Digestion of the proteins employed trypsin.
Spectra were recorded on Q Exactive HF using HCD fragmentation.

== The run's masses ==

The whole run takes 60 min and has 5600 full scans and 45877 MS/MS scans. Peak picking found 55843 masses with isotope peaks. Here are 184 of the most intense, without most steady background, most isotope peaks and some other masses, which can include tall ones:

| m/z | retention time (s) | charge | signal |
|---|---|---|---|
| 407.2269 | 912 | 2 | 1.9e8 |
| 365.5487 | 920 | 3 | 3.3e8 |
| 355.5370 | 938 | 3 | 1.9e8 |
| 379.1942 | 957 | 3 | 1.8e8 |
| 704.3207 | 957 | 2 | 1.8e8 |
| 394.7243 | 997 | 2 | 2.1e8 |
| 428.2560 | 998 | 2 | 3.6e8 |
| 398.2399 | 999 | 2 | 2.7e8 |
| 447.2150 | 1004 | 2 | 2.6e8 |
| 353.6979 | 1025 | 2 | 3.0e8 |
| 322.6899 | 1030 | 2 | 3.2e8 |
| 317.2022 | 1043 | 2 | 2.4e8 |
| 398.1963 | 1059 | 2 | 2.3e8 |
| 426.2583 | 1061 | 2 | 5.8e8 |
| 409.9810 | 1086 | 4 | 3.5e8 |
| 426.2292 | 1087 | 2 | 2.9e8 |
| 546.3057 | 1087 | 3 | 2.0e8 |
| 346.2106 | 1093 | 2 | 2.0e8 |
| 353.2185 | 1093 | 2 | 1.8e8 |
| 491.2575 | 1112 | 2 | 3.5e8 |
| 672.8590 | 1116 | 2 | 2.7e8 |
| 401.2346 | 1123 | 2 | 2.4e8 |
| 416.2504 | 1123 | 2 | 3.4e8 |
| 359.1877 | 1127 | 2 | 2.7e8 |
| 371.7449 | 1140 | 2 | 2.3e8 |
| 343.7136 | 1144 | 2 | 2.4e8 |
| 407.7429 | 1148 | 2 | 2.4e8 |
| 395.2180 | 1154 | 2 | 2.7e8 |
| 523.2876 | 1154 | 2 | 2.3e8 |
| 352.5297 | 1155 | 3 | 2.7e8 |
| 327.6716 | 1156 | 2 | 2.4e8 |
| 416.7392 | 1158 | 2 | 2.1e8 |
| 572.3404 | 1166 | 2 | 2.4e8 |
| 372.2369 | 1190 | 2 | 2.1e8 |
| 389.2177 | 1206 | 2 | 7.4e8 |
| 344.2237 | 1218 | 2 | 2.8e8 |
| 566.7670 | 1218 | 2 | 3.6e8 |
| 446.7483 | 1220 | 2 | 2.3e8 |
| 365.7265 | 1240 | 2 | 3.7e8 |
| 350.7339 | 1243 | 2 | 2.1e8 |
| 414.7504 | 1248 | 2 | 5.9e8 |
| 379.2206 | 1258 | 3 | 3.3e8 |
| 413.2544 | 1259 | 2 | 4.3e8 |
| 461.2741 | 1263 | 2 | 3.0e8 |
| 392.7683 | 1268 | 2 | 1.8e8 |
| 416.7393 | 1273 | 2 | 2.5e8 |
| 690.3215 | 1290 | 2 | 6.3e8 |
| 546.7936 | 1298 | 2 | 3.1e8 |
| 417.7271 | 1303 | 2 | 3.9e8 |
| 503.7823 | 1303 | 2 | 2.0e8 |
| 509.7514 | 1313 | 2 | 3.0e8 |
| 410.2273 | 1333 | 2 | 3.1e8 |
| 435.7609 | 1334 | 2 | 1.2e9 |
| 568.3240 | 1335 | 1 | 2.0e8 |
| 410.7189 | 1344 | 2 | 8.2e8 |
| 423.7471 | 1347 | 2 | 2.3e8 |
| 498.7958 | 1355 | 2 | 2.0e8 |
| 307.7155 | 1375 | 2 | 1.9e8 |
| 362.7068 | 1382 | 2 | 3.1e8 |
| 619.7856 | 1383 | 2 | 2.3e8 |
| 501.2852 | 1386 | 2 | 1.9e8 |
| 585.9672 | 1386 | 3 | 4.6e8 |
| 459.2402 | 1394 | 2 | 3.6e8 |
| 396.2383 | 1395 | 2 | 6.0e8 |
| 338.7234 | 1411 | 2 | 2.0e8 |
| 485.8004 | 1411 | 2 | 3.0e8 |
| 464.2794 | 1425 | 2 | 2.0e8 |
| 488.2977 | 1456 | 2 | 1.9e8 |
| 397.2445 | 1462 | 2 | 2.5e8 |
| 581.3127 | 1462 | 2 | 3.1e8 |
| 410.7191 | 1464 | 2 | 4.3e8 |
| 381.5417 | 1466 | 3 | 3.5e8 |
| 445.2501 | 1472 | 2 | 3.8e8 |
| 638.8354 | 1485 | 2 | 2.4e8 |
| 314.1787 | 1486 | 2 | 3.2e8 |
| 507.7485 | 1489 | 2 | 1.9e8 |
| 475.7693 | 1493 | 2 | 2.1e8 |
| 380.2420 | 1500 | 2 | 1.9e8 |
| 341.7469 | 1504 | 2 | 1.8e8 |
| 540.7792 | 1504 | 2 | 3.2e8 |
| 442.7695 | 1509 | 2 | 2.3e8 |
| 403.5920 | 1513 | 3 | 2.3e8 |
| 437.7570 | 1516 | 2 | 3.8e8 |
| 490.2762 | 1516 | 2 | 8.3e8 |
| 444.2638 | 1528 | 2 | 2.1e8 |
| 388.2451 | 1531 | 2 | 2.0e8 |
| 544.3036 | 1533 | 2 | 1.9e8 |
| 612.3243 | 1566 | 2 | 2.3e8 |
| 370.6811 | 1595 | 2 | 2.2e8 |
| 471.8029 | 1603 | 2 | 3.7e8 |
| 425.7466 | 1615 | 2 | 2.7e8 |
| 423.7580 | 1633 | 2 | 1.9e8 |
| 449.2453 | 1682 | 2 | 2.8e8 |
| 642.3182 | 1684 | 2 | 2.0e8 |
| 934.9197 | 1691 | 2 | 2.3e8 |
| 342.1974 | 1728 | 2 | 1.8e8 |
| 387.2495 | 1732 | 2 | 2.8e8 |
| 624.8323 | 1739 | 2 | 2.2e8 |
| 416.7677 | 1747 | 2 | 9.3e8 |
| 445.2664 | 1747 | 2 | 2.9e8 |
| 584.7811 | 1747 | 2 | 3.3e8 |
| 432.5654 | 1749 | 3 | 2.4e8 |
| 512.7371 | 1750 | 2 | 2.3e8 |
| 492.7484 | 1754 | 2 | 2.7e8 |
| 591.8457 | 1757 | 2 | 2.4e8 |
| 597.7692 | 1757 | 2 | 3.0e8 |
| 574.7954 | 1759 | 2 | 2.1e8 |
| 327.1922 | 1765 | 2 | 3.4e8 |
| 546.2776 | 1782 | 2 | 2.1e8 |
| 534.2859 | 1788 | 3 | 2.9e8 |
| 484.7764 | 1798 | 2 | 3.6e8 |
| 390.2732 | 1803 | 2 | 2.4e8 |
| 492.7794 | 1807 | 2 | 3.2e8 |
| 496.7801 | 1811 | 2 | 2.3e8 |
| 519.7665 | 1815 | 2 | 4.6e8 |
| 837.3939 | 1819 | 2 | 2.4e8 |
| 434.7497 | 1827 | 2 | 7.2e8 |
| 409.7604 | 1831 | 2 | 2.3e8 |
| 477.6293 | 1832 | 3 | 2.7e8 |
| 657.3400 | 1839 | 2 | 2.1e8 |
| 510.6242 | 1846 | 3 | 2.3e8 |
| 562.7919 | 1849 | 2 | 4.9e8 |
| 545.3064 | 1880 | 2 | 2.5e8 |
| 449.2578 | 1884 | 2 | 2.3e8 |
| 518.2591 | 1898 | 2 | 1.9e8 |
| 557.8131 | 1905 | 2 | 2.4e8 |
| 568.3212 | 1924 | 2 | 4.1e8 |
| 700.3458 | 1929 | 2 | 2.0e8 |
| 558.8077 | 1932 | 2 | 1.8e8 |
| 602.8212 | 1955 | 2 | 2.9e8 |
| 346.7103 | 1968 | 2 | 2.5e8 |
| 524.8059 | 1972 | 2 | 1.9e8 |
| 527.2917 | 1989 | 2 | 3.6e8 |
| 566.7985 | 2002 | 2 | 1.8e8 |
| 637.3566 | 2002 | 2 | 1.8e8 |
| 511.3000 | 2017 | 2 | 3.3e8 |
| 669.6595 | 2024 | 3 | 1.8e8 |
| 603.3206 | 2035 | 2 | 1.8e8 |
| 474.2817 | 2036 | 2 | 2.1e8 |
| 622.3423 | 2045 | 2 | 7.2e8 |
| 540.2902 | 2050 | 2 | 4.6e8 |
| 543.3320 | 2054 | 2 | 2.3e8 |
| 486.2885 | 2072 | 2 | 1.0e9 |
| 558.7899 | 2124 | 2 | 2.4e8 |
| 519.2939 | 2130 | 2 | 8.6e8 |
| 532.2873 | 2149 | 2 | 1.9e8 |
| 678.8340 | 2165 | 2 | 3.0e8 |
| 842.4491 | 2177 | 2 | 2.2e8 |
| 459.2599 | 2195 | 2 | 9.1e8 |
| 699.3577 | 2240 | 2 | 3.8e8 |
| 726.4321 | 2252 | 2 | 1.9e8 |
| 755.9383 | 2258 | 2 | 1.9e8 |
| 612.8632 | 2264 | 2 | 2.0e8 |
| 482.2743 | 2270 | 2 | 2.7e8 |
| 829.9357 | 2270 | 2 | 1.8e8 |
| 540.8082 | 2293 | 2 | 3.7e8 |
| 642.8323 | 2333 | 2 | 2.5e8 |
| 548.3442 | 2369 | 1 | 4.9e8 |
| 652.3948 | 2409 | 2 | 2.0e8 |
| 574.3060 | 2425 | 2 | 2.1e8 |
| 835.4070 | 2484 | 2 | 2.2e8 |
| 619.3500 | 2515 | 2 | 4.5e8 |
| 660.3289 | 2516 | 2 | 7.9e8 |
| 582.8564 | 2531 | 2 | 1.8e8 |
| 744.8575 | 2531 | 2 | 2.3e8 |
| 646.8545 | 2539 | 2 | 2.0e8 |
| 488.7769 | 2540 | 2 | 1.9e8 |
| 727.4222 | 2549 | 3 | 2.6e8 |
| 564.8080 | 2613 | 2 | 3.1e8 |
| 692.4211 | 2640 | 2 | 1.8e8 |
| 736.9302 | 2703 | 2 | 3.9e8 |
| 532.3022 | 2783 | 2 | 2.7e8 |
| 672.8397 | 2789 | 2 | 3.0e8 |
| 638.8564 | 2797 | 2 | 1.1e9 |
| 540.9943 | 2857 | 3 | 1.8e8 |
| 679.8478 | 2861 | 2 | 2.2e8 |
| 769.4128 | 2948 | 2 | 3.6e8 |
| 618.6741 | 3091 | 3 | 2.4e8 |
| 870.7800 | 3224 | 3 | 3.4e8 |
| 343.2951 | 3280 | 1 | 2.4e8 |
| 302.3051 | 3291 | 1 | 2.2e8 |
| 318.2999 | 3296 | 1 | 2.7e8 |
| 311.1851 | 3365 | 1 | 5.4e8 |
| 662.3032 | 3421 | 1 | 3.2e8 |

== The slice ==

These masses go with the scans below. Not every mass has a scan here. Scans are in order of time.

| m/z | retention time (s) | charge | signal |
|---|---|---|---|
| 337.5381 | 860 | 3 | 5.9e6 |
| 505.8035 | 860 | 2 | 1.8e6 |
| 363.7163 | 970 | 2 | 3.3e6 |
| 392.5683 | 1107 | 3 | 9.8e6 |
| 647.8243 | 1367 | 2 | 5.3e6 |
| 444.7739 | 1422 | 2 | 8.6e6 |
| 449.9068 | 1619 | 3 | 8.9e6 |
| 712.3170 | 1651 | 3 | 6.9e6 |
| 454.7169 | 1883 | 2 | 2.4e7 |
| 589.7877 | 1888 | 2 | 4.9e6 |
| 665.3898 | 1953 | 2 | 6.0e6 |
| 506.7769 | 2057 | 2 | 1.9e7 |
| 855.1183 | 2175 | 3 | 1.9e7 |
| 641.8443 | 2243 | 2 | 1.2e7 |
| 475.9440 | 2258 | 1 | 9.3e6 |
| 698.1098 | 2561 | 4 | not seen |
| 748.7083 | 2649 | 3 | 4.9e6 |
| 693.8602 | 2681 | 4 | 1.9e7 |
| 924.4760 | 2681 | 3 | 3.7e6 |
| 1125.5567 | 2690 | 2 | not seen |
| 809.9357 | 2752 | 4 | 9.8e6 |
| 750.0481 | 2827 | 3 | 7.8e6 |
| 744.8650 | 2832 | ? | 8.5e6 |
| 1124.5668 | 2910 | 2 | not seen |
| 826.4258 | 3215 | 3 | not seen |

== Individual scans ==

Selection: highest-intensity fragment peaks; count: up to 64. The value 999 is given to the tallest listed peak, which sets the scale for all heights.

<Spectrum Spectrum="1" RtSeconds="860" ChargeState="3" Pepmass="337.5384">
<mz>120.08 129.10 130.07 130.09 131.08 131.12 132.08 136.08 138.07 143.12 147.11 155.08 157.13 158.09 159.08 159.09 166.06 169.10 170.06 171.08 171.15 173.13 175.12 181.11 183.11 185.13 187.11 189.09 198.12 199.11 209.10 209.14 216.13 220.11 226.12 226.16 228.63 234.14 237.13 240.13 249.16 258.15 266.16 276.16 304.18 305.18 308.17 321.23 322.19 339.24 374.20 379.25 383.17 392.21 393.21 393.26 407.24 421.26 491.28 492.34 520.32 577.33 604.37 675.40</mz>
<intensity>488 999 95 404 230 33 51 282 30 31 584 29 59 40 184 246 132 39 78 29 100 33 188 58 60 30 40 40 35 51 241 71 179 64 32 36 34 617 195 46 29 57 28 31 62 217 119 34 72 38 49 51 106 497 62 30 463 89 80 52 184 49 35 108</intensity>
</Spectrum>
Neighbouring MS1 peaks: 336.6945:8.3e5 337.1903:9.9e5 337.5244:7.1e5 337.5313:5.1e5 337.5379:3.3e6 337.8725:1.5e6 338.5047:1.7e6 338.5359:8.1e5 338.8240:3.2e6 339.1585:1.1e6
Possible sequences:
  VVHALVSASK, 0.98
Fragment assignments:
* 129.10 = y1-H2O
* 130.09 = y1-NH3
* 131.08 = int SA-CO
* 147.11 = y1
* 157.13 = int AL-CO
* 159.08 = int SA
* 169.10 = int VS-H2O
* 171.15 = a2
* 181.11 = int HA-CO
* 185.13 = int AL
* 187.11 = int VS
* 209.10 = int HA
* 209.14 = int VH-CO
* 216.13 = y2-H2O
* 234.14 = y2
* 237.13 = int VH
* 240.13 = int VSA-H2O
* 258.15 = int VSA
* 305.18 = y3
* 308.17 = int VHA
* 322.19 = int HAL
* 374.20 = y4-H2O
* 379.25 = a4
* 392.21 = y4
* 407.24 = b4
* 421.26 = int VHAL
* 491.28 = y5
* 520.32 = b5
* 604.37 = y6
* 675.40 = y7

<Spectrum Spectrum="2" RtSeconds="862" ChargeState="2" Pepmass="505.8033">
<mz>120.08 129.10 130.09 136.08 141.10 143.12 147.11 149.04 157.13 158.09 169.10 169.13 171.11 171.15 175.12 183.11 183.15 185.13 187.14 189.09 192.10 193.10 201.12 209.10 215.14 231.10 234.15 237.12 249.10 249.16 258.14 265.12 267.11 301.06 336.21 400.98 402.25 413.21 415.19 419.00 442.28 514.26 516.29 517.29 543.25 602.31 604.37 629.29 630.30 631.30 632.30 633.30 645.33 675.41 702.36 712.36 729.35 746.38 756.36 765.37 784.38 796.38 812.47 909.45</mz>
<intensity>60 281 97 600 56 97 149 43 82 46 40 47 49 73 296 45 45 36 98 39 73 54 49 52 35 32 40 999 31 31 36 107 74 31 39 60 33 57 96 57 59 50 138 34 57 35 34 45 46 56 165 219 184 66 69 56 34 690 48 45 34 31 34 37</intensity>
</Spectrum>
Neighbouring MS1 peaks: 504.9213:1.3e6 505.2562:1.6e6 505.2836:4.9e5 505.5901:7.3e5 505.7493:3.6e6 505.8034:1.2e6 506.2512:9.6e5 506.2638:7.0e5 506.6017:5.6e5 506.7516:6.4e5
The same neutral mass as scan 1, at another charge and at about the same time. Shared peaks include scan 1's y1, y2, y6 and y7.
Possible sequences:
  VVHALVSASK, 0.90
Fragment assignments:
* 129.10 = y1-H2O
* 130.09 = y1-NH3
* 147.11 = y1
* 171.15 = a2
* 234.15 = y2
* 336.21 = b3
* 604.37 = y6
* 675.41 = y7
* 812.47 = y8

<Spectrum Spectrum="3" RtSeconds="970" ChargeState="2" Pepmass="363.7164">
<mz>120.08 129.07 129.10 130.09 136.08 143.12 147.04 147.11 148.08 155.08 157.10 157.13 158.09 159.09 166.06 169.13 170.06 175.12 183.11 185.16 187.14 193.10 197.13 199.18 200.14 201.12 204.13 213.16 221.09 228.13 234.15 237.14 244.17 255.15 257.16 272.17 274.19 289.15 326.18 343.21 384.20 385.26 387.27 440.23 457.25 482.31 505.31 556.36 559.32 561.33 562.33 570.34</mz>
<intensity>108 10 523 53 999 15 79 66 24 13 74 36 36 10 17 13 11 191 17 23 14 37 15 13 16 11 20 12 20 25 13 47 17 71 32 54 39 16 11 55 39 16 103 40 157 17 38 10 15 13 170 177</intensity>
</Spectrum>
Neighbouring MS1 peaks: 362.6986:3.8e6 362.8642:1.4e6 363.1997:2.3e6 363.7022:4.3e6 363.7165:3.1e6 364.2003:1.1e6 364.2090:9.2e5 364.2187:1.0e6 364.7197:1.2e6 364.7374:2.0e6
Possible sequences:
  GVLNAPR, 0.90
Fragment assignments:
* 129.10 = a2
* 157.10 = b2
* 158.09 = y1-NH3
* 175.12 = y1
* 255.15 = y2-NH3
* 272.17 = y2
* 326.18 = y3-NH3
* 343.21 = y3
* 440.23 = y4-NH3
* 457.25 = y4
* 570.34 = y5

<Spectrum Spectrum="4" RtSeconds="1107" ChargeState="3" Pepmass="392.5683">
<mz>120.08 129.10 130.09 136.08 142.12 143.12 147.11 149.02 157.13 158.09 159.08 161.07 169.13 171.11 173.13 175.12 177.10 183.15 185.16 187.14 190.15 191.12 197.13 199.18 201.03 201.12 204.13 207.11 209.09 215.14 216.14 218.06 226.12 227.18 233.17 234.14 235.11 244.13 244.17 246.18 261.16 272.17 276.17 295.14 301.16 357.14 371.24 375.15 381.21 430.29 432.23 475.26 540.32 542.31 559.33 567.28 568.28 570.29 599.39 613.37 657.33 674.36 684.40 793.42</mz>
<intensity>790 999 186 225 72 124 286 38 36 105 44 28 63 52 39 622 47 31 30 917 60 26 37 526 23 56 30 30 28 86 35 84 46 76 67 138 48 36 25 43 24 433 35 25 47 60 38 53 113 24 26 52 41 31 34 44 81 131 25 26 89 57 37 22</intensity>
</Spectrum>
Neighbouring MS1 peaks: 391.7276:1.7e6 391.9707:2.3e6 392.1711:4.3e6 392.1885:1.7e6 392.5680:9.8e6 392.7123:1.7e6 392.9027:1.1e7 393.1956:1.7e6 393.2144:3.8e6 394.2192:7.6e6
Possible sequences:
  LLFKDEVRR, 0.98
Fragment assignments:
* 120.08 = imm. F
* 158.09 = y1-NH3
* 175.12 = y1
* 199.18 = a2
* 227.18 = b2
* 430.29 = y3
* 475.26 = y7++
* 542.31 = y4-NH3
* 559.33 = y4
* 657.33 = y5-NH3
* 674.36 = y5

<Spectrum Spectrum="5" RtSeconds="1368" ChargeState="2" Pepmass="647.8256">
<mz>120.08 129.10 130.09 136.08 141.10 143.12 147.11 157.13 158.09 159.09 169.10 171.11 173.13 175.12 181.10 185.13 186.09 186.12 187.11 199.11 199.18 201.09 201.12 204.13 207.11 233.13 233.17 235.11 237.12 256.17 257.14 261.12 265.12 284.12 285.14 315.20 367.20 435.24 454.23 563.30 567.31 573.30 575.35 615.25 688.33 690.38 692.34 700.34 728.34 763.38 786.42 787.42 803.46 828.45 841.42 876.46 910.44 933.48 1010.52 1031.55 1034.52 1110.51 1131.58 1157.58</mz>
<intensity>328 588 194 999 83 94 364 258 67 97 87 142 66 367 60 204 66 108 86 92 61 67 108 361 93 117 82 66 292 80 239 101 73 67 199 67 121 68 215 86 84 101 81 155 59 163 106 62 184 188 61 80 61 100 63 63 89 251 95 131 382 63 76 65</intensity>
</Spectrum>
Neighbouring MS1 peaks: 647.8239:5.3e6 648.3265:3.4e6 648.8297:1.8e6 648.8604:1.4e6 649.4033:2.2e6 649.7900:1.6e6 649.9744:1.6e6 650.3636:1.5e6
Possible sequences:
  HFDSQIISYGK, 0.99
Fragment assignments:
* 120.08 = imm. F
* 129.10 = y1-H2O
* 130.09 = y1-NH3
* 136.08 = imm. Y
* 147.11 = y1
* 186.12 = y2-H2O
* 187.11 = y2-NH3
* 204.13 = y2
* 257.14 = a2
* 285.14 = b2
* 367.20 = y3
* 454.23 = y4
* 567.31 = y5
* 615.25 = b5
* 700.34 = a6
* 728.34 = b6
* 841.42 = b7
* 910.44 = b8-H2O
* 1010.52 = y9
* 1157.58 = y10

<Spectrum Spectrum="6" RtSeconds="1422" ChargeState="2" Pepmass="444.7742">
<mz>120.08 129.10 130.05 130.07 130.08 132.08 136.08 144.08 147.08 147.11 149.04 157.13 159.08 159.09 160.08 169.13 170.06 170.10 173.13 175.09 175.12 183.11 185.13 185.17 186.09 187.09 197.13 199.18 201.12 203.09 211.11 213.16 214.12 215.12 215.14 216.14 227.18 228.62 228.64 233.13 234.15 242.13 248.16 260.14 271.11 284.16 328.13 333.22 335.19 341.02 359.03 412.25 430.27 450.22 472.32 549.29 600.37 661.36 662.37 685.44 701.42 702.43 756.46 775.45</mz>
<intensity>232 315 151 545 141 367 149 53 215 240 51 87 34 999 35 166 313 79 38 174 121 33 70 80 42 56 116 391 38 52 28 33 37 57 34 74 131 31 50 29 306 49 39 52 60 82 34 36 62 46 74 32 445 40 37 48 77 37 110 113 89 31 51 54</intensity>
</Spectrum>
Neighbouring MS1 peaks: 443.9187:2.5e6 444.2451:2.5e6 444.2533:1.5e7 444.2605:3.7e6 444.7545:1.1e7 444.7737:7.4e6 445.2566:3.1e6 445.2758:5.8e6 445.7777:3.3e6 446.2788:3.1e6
Possible sequences:
  ILLVDSTK, 0.99
Fragment assignments:
* 129.10 = y1-H2O
* 130.08 = y1-NH3
* 147.11 = y1
* 199.18 = a2
* 227.18 = b2
* 248.16 = y2
* 335.19 = y3
* 450.22 = y4
* 549.29 = y5
* 662.37 = y6
* 775.45 = y7

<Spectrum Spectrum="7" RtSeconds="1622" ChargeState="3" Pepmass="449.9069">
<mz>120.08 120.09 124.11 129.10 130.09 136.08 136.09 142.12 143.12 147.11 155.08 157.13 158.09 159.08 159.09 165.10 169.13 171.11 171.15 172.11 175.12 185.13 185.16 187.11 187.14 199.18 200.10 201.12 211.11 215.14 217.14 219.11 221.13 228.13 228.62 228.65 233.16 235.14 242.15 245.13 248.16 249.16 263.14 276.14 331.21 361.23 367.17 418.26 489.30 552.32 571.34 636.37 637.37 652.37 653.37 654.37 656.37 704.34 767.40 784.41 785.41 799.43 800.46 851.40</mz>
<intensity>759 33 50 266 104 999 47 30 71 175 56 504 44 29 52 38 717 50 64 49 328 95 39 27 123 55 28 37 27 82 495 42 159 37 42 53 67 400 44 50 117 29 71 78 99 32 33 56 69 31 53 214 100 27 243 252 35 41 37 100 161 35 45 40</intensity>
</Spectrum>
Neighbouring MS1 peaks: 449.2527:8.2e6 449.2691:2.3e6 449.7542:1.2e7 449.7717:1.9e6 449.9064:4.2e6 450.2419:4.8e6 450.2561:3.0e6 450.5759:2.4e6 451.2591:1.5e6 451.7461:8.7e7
Possible sequences:
  AIQALFGEHAYK, 0.35
Fragment assignments:
* 120.08 = imm. F
* 129.10 = y1-H2O
* 130.09 = y1-NH3
* 136.08 = imm. Y
* 147.11 = y1
* 157.13 = a2
* 185.13 = b2
* 704.34 = y6
* 851.40 = y7

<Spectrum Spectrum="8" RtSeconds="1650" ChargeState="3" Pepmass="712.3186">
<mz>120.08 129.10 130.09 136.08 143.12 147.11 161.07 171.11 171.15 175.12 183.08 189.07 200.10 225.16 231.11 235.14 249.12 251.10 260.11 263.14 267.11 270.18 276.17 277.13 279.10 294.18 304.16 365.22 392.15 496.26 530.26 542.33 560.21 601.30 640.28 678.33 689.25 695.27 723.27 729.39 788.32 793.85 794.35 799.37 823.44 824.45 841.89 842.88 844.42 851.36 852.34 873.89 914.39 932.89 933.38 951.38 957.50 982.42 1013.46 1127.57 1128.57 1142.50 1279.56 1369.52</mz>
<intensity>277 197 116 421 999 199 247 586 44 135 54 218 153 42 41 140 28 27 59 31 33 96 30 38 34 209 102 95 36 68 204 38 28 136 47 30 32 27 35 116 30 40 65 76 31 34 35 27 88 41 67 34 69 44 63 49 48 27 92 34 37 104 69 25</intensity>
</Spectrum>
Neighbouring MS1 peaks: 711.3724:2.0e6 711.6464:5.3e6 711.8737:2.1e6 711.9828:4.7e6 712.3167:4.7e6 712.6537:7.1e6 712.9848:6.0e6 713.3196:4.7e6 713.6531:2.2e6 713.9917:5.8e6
Possible sequences:
  AVVYDGSYHEVDSSEMAFK isolated at M+1, 0.99
Fragment assignments:
* 120.08 = imm. F
* 129.10 = y1-H2O
* 130.09 = y1-NH3
* 136.08 = imm. Y
* 143.12 = a2
* 147.11 = y1
* 171.11 = b2
* 235.14 = int VY-CO
* 251.10 = int SY
* 263.14 = int VY
* 267.11 = int HE
* 270.18 = b3
* 276.17 = y2-H2O
* 279.10 = int YD
* 294.18 = y2
* 365.22 = y3
* 496.26 = y4
* 530.26 = b5-H2O
* 640.28 = y11++
* 793.85 = y14++
* 794.35 = y14++ M+1
* 799.37 = y7
* 851.36 = y15++
* 914.39 = y8
* 932.89 = y16++
* 982.42 = y17++
* 1013.46 = y9
* 1142.50 = y10
* 1279.56 = y11

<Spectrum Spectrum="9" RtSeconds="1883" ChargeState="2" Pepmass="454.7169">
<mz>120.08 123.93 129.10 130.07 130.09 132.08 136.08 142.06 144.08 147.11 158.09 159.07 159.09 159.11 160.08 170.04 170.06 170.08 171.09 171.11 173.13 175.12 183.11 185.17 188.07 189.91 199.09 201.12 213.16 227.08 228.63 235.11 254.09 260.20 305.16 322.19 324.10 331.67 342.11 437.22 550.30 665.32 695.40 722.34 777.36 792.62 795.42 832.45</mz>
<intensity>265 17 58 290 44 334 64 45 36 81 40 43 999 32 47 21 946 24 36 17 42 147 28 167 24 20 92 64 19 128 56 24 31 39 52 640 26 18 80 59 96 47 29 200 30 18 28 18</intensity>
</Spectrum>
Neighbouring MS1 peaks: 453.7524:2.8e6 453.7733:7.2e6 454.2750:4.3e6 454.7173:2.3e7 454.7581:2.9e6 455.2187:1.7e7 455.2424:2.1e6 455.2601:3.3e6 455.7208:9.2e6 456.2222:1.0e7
Possible sequences:
  WGDLDFR, 0.99
Fragment assignments:
* 120.08 = imm. F
* 158.09 = y1-NH3
* 159.09 = imm. W
* 175.12 = y1
* 305.16 = y2-NH3
* 322.19 = y2
* 437.22 = y3
* 550.30 = y4
* 665.32 = y5
* 722.34 = y6

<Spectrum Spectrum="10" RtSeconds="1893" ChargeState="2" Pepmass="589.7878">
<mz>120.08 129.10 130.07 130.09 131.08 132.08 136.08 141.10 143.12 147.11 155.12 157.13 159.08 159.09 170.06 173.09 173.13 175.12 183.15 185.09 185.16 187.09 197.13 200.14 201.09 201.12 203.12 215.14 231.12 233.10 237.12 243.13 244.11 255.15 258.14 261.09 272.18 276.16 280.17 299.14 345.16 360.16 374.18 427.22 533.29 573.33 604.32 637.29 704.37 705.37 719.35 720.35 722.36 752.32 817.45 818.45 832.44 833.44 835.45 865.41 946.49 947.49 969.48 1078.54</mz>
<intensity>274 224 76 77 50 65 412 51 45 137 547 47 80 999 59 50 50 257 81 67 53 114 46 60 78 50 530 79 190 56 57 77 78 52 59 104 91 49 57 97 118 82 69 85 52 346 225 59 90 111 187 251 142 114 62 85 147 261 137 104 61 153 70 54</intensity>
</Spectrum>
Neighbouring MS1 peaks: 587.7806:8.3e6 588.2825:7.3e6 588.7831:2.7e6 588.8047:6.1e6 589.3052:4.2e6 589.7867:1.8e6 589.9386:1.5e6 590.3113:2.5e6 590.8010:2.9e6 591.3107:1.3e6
Possible sequences:
  EAILDEAFDR, 0.80
Fragment assignments:
* 120.08 = imm. F
* 173.09 = a2
* 175.12 = y1
* 201.09 = b2
* 637.29 = y5
* 752.32 = y6
* 865.41 = y7
Looks chimeric with: VMELMPSIEK, 2+, precursor 588.81. Ions: y1 147.11, b2 231.12, y2 276.16, b3 360.16, y5 573.33, y6 704.37, y7 817.45, y8 946.49

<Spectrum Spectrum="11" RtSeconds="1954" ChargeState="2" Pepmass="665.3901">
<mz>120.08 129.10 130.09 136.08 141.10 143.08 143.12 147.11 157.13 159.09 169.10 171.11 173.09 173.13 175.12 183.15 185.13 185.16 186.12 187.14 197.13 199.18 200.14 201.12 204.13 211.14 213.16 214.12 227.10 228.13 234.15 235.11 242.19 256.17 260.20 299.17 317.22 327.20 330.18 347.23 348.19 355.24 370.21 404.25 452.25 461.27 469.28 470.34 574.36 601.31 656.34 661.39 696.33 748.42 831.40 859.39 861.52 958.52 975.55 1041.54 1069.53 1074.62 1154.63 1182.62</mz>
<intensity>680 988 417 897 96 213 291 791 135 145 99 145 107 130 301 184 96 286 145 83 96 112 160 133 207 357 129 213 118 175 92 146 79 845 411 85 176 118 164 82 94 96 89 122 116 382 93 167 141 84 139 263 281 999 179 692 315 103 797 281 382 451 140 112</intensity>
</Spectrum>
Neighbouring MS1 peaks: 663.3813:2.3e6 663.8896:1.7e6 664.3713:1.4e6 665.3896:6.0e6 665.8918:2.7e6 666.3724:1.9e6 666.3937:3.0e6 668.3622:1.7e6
Possible sequences:
  AAIVNISSIGGSIK, 0.99
Fragment assignments:
* 129.10 = y1-H2O
* 130.09 = y1-NH3
* 143.08 = b2
* 147.11 = y1
* 228.13 = int IGG
* 242.19 = y2-H2O
* 256.17 = b3
* 260.20 = y2
* 327.20 = int IVN
* 347.23 = y3
* 355.24 = b4
* 404.25 = y4
* 452.25 = b5-NH3
* 461.27 = y5
* 469.28 = b5
* 574.36 = y6
* 661.39 = y7
* 748.42 = y8
* 958.52 = y10-NH3
* 975.55 = y10
* 1074.62 = y11

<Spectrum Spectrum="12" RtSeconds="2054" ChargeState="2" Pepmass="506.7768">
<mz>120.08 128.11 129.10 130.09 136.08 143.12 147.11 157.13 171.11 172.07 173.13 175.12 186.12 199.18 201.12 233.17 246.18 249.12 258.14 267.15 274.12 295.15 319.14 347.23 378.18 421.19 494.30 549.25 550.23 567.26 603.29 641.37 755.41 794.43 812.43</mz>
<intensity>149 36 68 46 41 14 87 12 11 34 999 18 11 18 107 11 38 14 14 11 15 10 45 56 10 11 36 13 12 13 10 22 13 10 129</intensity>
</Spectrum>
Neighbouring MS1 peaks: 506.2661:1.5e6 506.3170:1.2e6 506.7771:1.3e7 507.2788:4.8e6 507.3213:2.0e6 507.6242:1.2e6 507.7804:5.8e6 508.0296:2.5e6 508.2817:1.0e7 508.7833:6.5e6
Possible sequences:
  SLGNFFTVK, 0.99
Fragment assignments:
* 120.08 = imm. F
* 129.10 = y1-H2O
* 130.09 = y1-NH3
* 143.12 = int LG-CO
* 147.11 = y1
* 171.11 = int LG
* 172.07 = int GN
* 173.13 = a2
* 201.12 = b2
* 246.18 = y2
* 249.12 = int FT
* 258.14 = b3
* 267.15 = int FF-CO
* 295.15 = int FF
* 319.14 = int GNF
* 347.23 = y3
* 494.30 = y4
* 641.37 = y5
* 755.41 = y6
* 794.43 = y7-H2O
* 812.43 = y7

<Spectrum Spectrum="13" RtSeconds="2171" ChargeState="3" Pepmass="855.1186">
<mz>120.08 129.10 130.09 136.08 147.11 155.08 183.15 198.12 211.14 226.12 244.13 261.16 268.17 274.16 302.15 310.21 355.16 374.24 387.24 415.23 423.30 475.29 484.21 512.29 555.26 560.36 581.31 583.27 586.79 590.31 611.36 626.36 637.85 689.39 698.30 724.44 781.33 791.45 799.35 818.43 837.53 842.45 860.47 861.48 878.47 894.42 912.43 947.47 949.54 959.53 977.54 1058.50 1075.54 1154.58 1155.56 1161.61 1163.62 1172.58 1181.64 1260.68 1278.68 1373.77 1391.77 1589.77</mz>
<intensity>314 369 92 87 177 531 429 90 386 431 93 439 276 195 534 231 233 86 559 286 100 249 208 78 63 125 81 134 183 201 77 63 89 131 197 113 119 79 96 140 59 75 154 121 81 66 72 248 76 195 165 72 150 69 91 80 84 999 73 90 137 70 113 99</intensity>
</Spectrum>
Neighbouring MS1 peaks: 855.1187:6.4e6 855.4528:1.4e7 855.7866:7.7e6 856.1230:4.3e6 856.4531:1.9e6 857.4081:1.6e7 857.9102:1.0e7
Possible sequences:
  LPGFPIVLHGSSSVPQEEVDTINK, 0.99
Fragment assignments:
* 120.08 = imm. F
* 129.10 = y1-H2O
* 130.09 = y1-NH3
* 147.11 = y1
* 155.08 = int PG
* 183.15 = a2
* 198.12 = int PQ-CO
* 211.14 = b2
* 226.12 = int PQ
* 244.13 = y2-NH3
* 261.16 = y2
* 268.17 = b3
* 302.15 = int PGF
* 310.21 = int PIV
* 355.16 = int PQE
* 374.24 = y3
* 387.24 = a4
* 415.23 = b4
* 423.30 = int PIVL
* 475.29 = y4
* 484.21 = int PQEE
* 512.29 = b5
* 560.36 = int PIVLH
* 586.79 = y10++
* 590.31 = y5
* 611.36 = int PGFPIV
* 637.85 = b13-H2O++
* 689.39 = y6
* 698.30 = int PQEEVD
* 724.44 = b7
* 818.43 = y7
* 837.53 = b8
* 947.47 = y8
* 1058.50 = y9-NH3
* 1154.58 = y10-H2O
* 1155.56 = y10-NH3
* 1172.58 = y10
* 1373.77 = b14-H2O
* 1391.77 = b14
* 1589.77 = y15

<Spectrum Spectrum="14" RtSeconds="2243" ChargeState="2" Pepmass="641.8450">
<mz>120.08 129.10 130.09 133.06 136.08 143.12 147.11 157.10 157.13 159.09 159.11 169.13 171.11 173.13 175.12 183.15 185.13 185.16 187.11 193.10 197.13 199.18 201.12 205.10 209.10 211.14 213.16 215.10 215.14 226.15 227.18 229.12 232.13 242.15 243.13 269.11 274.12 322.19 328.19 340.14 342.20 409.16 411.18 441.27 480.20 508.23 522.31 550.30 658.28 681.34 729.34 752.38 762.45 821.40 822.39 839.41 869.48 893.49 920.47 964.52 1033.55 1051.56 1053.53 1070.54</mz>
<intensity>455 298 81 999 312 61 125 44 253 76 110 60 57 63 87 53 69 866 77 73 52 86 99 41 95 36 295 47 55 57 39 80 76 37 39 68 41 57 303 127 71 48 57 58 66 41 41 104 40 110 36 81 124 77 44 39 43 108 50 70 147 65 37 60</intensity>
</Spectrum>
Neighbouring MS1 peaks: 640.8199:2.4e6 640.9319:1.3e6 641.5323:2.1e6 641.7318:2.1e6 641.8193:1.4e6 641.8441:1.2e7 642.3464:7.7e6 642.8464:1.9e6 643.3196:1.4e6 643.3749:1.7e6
Possible sequences:
  VLDLIAHMASVN, 0.99
Fragment assignments:
* 133.06 = y1
* 157.13 = int IA-CO
* 159.11 = int SV-CO
* 185.13 = int IA
* 185.16 = a2
* 187.11 = int SV
* 201.12 = int LD-CO
* 209.10 = int AH
* 213.16 = b2
* 215.10 = y2-NH3
* 229.12 = int LD
* 232.13 = y2
* 269.11 = int HM
* 322.19 = int IAH
* 328.19 = b3
* 340.14 = int AHM
* 342.20 = int LDL
* 411.18 = int AHMA
* 441.27 = b4
* 729.34 = y7
* 762.45 = b7
* 893.49 = b8
* 964.52 = b9
* 1033.55 = b10-H2O
* 1051.56 = b10

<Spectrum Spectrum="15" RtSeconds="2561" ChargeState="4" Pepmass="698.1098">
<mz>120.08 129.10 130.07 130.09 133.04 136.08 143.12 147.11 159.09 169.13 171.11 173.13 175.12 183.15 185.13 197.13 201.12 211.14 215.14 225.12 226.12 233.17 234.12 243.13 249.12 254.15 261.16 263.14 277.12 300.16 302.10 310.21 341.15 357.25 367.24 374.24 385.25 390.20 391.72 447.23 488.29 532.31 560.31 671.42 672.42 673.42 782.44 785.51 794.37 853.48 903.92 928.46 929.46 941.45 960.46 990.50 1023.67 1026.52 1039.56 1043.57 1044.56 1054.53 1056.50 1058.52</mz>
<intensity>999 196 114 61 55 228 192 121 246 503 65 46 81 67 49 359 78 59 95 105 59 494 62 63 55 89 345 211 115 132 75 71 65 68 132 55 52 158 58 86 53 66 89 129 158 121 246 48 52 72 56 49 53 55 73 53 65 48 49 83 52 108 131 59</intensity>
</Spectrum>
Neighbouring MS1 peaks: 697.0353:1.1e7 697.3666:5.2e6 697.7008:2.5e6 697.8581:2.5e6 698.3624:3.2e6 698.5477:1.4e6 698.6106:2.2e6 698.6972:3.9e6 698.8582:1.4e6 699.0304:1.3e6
Possible sequences:
  IFELGIPVLGIC(+57.02)YGHQFM(+15.99)AHNLGGK isolated at M+2, 0.75
Fragment assignments:
* 120.08 = imm. F
* 129.10 = y1-H2O
* 130.09 = y1-NH3
* 133.04 = imm. C(cam)
* 136.08 = imm. Y
* 147.11 = y1
* 233.17 = a2
* 261.16 = b2
* 300.16 = int ELG
* 310.21 = int IPV
* 367.24 = int GIPV
* 374.24 = y4
* 390.20 = b3
* 447.23 = int FELG
* 488.29 = y5
* 532.31 = a5
* 560.31 = b5

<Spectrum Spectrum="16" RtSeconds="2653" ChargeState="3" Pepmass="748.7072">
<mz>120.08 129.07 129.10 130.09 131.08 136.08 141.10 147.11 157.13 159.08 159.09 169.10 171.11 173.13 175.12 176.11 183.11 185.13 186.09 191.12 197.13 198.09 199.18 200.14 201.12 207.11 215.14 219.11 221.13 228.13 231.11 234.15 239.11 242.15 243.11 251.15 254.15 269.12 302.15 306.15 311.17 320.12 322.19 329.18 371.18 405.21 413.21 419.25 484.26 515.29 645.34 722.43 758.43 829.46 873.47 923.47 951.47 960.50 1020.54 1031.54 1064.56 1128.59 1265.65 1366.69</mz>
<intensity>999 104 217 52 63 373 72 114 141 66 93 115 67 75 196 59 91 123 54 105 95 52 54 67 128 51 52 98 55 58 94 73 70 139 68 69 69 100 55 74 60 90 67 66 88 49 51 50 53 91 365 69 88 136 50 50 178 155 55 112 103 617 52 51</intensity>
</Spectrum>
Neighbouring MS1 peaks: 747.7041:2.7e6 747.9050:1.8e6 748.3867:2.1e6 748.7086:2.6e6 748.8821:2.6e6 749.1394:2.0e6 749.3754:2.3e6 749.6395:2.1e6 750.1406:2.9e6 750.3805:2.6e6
Possible sequences: unknown

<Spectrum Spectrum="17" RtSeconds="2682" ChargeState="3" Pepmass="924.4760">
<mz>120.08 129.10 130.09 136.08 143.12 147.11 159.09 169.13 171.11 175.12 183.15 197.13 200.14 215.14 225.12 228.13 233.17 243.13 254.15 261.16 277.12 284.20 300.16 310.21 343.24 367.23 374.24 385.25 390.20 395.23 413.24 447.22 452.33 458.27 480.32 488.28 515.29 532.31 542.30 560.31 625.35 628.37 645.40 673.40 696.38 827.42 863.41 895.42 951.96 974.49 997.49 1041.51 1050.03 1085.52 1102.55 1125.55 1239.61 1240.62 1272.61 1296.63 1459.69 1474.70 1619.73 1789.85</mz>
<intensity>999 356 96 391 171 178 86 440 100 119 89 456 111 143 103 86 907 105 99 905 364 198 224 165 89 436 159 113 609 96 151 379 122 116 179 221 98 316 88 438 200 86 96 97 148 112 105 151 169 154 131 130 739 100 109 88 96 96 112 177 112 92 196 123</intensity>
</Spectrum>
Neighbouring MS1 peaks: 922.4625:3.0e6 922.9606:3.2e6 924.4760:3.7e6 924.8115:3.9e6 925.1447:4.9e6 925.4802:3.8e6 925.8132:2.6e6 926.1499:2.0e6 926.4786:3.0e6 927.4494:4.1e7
Possible sequences:
  IFELGIPVLGIC(+57.02)YGHQFMAHNLGGK, 0.98
Fragment assignments:
* 120.08 = imm. F
* 129.10 = y1-H2O
* 130.09 = y1-NH3
* 136.08 = imm. Y
* 143.12 = int LG-CO
* 147.11 = y1
* 169.13 = int PV-CO
* 171.11 = int LG
* 197.13 = int PV
* 200.14 = int NL-CO
* 215.14 = int EL-CO
* 225.12 = int EL-H2O
* 228.13 = int NL
* 233.17 = a2
* 243.13 = int EL
* 261.16 = b2
* 277.12 = int FE
* 284.20 = int LGI
* 300.16 = int ELG
* 310.21 = int IPV
* 367.23 = int GIPV
* 374.24 = y4
* 390.20 = b3
* 413.24 = int ELGI
* 447.22 = int FELG
* 480.32 = int PVLGI
* 488.28 = y5
* 532.31 = a5
* 542.30 = b5-H2O
* 560.31 = b5
* 625.35 = y6
* 673.40 = b6
* 696.38 = y7
* 827.42 = y8
* 895.42 = y16++
* 951.96 = y17++
* 974.49 = y9
* 1041.51 = y19-NH3++
* 1050.03 = y19++
* 1085.52 = y10-NH3
* 1102.55 = y10
* 1239.61 = y11
* 1296.63 = y12
* 1459.69 = y13
* 1619.73 = y14
* 1789.85 = y16

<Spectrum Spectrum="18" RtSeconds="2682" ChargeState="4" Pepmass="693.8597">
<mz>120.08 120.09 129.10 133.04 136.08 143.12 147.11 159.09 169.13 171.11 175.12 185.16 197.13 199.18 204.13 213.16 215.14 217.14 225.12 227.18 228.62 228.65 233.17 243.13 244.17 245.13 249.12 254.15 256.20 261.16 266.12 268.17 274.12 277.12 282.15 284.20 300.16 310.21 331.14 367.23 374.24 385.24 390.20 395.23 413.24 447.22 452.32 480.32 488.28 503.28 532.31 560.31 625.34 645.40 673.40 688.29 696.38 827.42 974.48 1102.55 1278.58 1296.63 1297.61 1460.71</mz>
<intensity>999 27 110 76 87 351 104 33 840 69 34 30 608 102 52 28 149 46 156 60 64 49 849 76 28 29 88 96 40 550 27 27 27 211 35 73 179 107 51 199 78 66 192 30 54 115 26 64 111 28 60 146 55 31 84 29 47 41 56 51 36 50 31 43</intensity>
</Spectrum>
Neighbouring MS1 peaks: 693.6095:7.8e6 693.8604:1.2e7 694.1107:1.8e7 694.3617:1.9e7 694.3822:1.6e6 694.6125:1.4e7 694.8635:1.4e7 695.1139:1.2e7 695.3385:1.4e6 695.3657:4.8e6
Possible sequences:
  IFELGIPVLGIC(+57.02)YGHQFMAHNLGGK isolated at M+1, 0.99
Fragment assignments:
* 120.08 = imm. F
* 129.10 = y1-H2O
* 133.04 = imm. C(cam)
* 136.08 = imm. Y
* 143.12 = int LG-CO
* 147.11 = y1
* 169.13 = int PV-CO
* 171.11 = int LG
* 185.16 = int VL-CO
* 197.13 = int PV
* 204.13 = y2
* 213.16 = int VL
* 215.14 = int EL-CO
* 225.12 = int EL-H2O
* 233.17 = a2
* 243.13 = int EL
* 249.12 = int FE-CO
* 261.16 = b2
* 266.12 = int HQ
* 268.17 = int GIP
* 274.12 = int IC(+57.02)
* 277.12 = int FE
* 282.15 = int ELG-H2O
* 284.20 = int LGI
* 300.16 = int ELG
* 310.21 = int IPV
* 331.14 = int GIC(+57.02)
* 367.23 = int GIPV
* 374.24 = y4
* 390.20 = b3
* 413.24 = int ELGI
* 447.22 = int FELG
* 480.32 = int PVLGI
* 488.28 = y5
* 503.28 = b4
* 532.31 = a5
* 560.31 = b5
* 625.34 = y6
* 645.40 = a6
* 673.40 = b6
* 696.38 = y7
* 827.42 = y8
* 974.48 = y9
* 1102.55 = y10
* 1296.63 = y12

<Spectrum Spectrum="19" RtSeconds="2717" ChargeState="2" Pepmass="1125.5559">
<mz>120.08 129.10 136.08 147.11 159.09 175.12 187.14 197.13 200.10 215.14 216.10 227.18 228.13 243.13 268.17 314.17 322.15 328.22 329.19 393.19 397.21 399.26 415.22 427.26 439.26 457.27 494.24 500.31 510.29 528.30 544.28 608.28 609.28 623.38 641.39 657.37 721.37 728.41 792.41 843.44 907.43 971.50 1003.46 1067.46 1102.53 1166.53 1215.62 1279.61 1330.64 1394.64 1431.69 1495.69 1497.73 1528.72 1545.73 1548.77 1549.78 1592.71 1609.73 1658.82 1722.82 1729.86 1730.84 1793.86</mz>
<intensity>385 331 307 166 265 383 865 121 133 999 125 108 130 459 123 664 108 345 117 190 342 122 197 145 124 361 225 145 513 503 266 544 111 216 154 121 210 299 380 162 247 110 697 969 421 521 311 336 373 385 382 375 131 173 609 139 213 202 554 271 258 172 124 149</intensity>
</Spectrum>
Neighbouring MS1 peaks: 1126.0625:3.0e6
Possible sequences:
  TILEALNTDLVC(+57.02)DAINTAM(+15.99)R, 0.99
Fragment assignments:
* 175.12 = y1
* 187.14 = a2
* 197.13 = b2-H2O
* 215.14 = b2
* 216.10 = int NT
* 227.18 = int IL
* 228.13 = int LN
* 243.13 = int LE
* 314.17 = int LEA
* 322.15 = y2
* 328.22 = b3
* 393.19 = y3
* 427.26 = int ILEA
* 439.26 = b4-H2O
* 457.27 = b4
* 494.24 = y4
* 510.29 = b5-H2O
* 528.30 = b5
* 544.28 = y5-CH4SO
* 608.28 = y5
* 623.38 = b6-H2O
* 641.39 = b6
* 657.37 = y6-CH4SO
* 721.37 = y6
* 728.41 = y7-CH4SO
* 792.41 = y7
* 843.44 = y8-CH4SO
* 907.43 = y8
* 971.50 = b9
* 1003.46 = y9-CH4SO
* 1067.46 = y9
* 1102.53 = y10-CH4SO
* 1166.53 = y10
* 1215.62 = y11-CH4SO
* 1279.61 = y11
* 1330.64 = y12-CH4SO
* 1394.64 = y12
* 1431.69 = y13-CH4SO
* 1495.69 = y13
* 1545.73 = y14-CH4SO
* 1592.71 = y14-NH3
* 1609.73 = y14
* 1658.82 = y15-CH4SO
* 1722.82 = y15
* 1729.86 = y16-CH4SO
* 1793.86 = y16

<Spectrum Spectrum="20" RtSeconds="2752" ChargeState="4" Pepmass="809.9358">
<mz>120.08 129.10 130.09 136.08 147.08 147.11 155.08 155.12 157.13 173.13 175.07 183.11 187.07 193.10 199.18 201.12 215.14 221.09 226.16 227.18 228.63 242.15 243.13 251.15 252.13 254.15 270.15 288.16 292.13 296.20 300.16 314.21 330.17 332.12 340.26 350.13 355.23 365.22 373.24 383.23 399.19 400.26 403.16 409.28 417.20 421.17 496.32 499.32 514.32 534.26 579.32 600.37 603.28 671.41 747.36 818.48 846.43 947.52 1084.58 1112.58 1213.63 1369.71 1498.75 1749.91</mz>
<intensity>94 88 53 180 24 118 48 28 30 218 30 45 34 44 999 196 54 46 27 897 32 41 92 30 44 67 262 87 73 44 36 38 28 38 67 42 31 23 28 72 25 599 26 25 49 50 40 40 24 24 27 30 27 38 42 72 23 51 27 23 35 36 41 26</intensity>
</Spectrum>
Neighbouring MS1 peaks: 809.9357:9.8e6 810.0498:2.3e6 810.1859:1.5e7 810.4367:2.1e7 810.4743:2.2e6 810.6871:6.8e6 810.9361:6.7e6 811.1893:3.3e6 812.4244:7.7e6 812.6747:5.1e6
Possible sequences:
  ILLSSLEGYAINTIHIEGVEHEFATVPGVK, 0.90
Fragment assignments:
* 120.08 = imm. F
* 129.10 = y1-H2O
* 130.09 = y1-NH3
* 136.08 = imm. Y
* 147.08 = int SS-CO
* 147.11 = y1
* 155.08 = int PG
* 173.13 = int LS-CO
* 175.07 = int SS
* 183.11 = int LS-H2O
* 187.07 = int EG
* 193.10 = int GY-CO
* 199.18 = a2
* 201.12 = int LS
* 215.14 = int TI
* 221.09 = int GY
* 227.18 = b2
* 243.13 = int LE
* 251.15 = int IH
* 254.15 = int VPG
* 270.15 = int LSS-H2O
* 288.16 = int LSS
* 292.13 = int GYA
* 296.20 = int LLS-H2O
* 300.16 = int LEG
* 314.21 = int LLS
* 330.17 = int SLE
* 332.12 = int EGY-H2O
* 340.26 = b3
* 350.13 = int EGY
* 383.23 = y4-NH3
* 400.26 = y4
* 409.28 = b4-H2O
* 417.20 = int SSLE
* 421.17 = int EGYA
* 496.32 = b5-H2O
* 499.32 = y5
* 514.32 = b5
* 600.37 = y6
* 671.41 = y7
* 818.48 = y8
* 947.52 = y9
* 1084.58 = y10
* 1213.63 = y11
* 1369.71 = y13
* 1498.75 = y14

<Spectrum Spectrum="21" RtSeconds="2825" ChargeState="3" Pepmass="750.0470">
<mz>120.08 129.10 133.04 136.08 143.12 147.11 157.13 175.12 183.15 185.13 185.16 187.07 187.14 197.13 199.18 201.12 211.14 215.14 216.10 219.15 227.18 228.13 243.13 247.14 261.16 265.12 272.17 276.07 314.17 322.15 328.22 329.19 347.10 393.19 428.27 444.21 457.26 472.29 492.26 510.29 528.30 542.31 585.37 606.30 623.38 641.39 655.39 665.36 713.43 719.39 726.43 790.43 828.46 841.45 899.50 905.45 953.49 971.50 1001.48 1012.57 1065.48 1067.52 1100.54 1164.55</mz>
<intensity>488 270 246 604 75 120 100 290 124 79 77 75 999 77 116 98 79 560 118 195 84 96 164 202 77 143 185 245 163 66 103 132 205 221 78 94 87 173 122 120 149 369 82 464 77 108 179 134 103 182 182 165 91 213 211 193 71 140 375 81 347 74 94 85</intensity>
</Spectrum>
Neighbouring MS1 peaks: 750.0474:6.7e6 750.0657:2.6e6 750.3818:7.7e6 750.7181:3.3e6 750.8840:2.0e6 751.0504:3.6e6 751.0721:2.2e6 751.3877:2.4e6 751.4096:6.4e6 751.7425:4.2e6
Possible sequences:
  TILEALNTDLVC(+57.02)DAINTAMR(+14.02), 0.35
Fragment assignments:
* 133.04 = imm. C(cam)
* 187.14 = a2
* 197.13 = b2-H2O
* 215.14 = b2
* 314.17 = int LEA
* 328.22 = b3
* 347.10 = int C(+57.02)DA
* 444.21 = int LNTD
* 457.26 = b4
* 492.26 = y4
* 510.29 = b5-H2O
* 528.30 = b5
* 606.30 = y5
* 623.38 = b6-H2O
* 641.39 = b6
* 719.39 = y6
* 790.43 = y7
* 905.45 = y8
* 953.49 = b9-H2O
* 971.50 = b9
* 1065.48 = y9
* 1164.55 = y10

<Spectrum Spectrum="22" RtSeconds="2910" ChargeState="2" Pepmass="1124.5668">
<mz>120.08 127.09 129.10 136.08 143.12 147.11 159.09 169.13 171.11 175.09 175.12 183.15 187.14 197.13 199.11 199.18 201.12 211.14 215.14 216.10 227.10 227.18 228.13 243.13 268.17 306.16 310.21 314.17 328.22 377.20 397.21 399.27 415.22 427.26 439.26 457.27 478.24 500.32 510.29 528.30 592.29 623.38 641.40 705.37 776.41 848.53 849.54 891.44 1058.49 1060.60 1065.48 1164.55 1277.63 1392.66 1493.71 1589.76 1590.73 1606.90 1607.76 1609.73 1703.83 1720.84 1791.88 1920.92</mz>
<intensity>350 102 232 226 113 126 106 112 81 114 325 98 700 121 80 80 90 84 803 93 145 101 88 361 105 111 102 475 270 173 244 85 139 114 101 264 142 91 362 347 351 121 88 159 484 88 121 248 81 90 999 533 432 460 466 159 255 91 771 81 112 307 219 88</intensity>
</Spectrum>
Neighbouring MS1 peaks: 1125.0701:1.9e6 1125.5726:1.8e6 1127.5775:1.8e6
Relative to scan 19, this peptide measures about 1.98 Da lighter. The peaks in common include scan 19's b2, b3, b4, b5 and y1. Shifted by that mass: scan 19's y9 to 1065.48, y10 to 1164.55, y11 to 1277.63, y12 to 1392.66, y13 to 1493.71.
Possible sequences:
  TILEALNTDLVC(+71.04)DAINTAMR, 0.90
Fragment assignments:
* 175.12 = y1
* 187.14 = a2
* 197.13 = b2-H2O
* 199.18 = int IL-CO
* 215.14 = b2
* 216.10 = int NT
* 227.18 = int IL
* 228.13 = int LN
* 243.13 = int LE
* 306.16 = y2
* 310.21 = b3-H2O
* 314.17 = int LEA
* 328.22 = b3
* 377.20 = y3
* 427.26 = int ILEA
* 439.26 = b4-H2O
* 457.27 = b4
* 478.24 = y4
* 510.29 = b5-H2O
* 528.30 = b5
* 592.29 = y5
* 623.38 = b6-H2O
* 705.37 = y6
* 776.41 = y7
* 891.44 = y8
* 1065.48 = y9
* 1164.55 = y10
* 1277.63 = y11
* 1392.66 = y12
* 1493.71 = y13
* 1590.73 = y14-NH3
* 1607.76 = y14
* 1703.83 = y15-NH3
* 1720.84 = y15
* 1791.88 = y16
* 1920.92 = y17

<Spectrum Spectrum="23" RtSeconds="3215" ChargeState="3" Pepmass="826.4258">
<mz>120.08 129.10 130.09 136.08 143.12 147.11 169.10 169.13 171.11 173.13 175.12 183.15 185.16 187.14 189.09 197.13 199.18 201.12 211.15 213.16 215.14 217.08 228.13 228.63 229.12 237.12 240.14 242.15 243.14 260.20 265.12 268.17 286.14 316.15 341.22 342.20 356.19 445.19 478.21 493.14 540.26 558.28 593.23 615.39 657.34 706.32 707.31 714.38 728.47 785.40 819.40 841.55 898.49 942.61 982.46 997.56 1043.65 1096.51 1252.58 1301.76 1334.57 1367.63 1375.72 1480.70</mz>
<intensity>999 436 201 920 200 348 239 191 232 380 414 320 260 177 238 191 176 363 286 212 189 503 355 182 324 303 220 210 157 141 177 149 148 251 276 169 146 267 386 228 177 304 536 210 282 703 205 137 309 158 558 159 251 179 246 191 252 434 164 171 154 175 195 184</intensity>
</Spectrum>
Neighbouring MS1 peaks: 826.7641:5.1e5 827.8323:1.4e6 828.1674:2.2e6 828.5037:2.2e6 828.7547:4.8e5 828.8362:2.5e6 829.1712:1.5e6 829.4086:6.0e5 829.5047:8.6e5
Possible sequences:
  SEVELVQLVIDGVNYLIDC(+57.02)E(+14.02)R, 0.90
Fragment assignments:
* 136.08 = imm. Y
* 175.12 = y1
* 185.16 = int LV-CO
* 189.09 = a2
* 201.12 = int EV-CO
* 213.16 = int LV
* 215.14 = int EL-CO
* 217.08 = b2
* 228.13 = int VQ
* 229.12 = int EV
* 242.15 = int QL
* 243.14 = int EL
* 286.14 = int IDG
* 316.15 = b3
* 341.22 = int LVQ
* 342.20 = int VEL
* 445.19 = b4
* 478.21 = y3
* 540.26 = b5-H2O
* 558.28 = b5
* 593.23 = y4
* 657.34 = b6
* 706.32 = y5
* 785.40 = b7
* 819.40 = y6
* 898.49 = b8
* 982.46 = y7
* 997.56 = b9
* 1096.51 = y8
* 1252.58 = y10
* 1367.63 = y11
* 1480.70 = y12

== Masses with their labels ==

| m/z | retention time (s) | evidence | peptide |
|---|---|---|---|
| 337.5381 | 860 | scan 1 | VVHALVSASK |
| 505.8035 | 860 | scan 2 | VVHALVSASK |
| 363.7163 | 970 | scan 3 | GVLNAPR |
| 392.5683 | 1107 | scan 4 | LLFKDEVRR |
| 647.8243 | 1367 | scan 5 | HFDSQIISYGK |
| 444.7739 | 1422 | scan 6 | ILLVDSTK |
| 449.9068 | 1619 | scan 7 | AIQALFGEHAYK (only a guess) |
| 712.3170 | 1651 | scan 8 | AVVYDGSYHEVDSSEMAFK isolated at M+1 |
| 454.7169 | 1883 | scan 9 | WGDLDFR |
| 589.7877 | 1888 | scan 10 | EAILDEAFDR (uncertain) |
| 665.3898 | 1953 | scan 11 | AAIVNISSIGGSIK |
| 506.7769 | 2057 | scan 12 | SLGNFFTVK |
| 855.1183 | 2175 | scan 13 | LPGFPIVLHGSSSVPQEEVDTINK |
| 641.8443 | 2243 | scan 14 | VLDLIAHMASVN |
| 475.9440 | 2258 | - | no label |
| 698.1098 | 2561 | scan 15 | IFELGIPVLGIC(+57.02)YGHQFM(+15.99)AHNLGGK isolated at M+2 (uncertain) |
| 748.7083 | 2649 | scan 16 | no label |
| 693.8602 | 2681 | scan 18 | IFELGIPVLGIC(+57.02)YGHQFMAHNLGGK isolated at M+1 |
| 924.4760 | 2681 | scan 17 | IFELGIPVLGIC(+57.02)YGHQFMAHNLGGK |
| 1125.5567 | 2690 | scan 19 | TILEALNTDLVC(+57.02)DAINTAM(+15.99)R |
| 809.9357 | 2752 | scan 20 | ILLSSLEGYAINTIHIEGVEHEFATVPGVK |
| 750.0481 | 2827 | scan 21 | TILEALNTDLVC(+57.02)DAINTAMR(+14.02) (only a guess) |
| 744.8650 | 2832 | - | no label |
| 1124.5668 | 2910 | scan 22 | TILEALNTDLVC(+71.04)DAINTAMR |
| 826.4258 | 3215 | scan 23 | SEVELVQLVIDGVNYLIDC(+57.02)E(+14.02)R |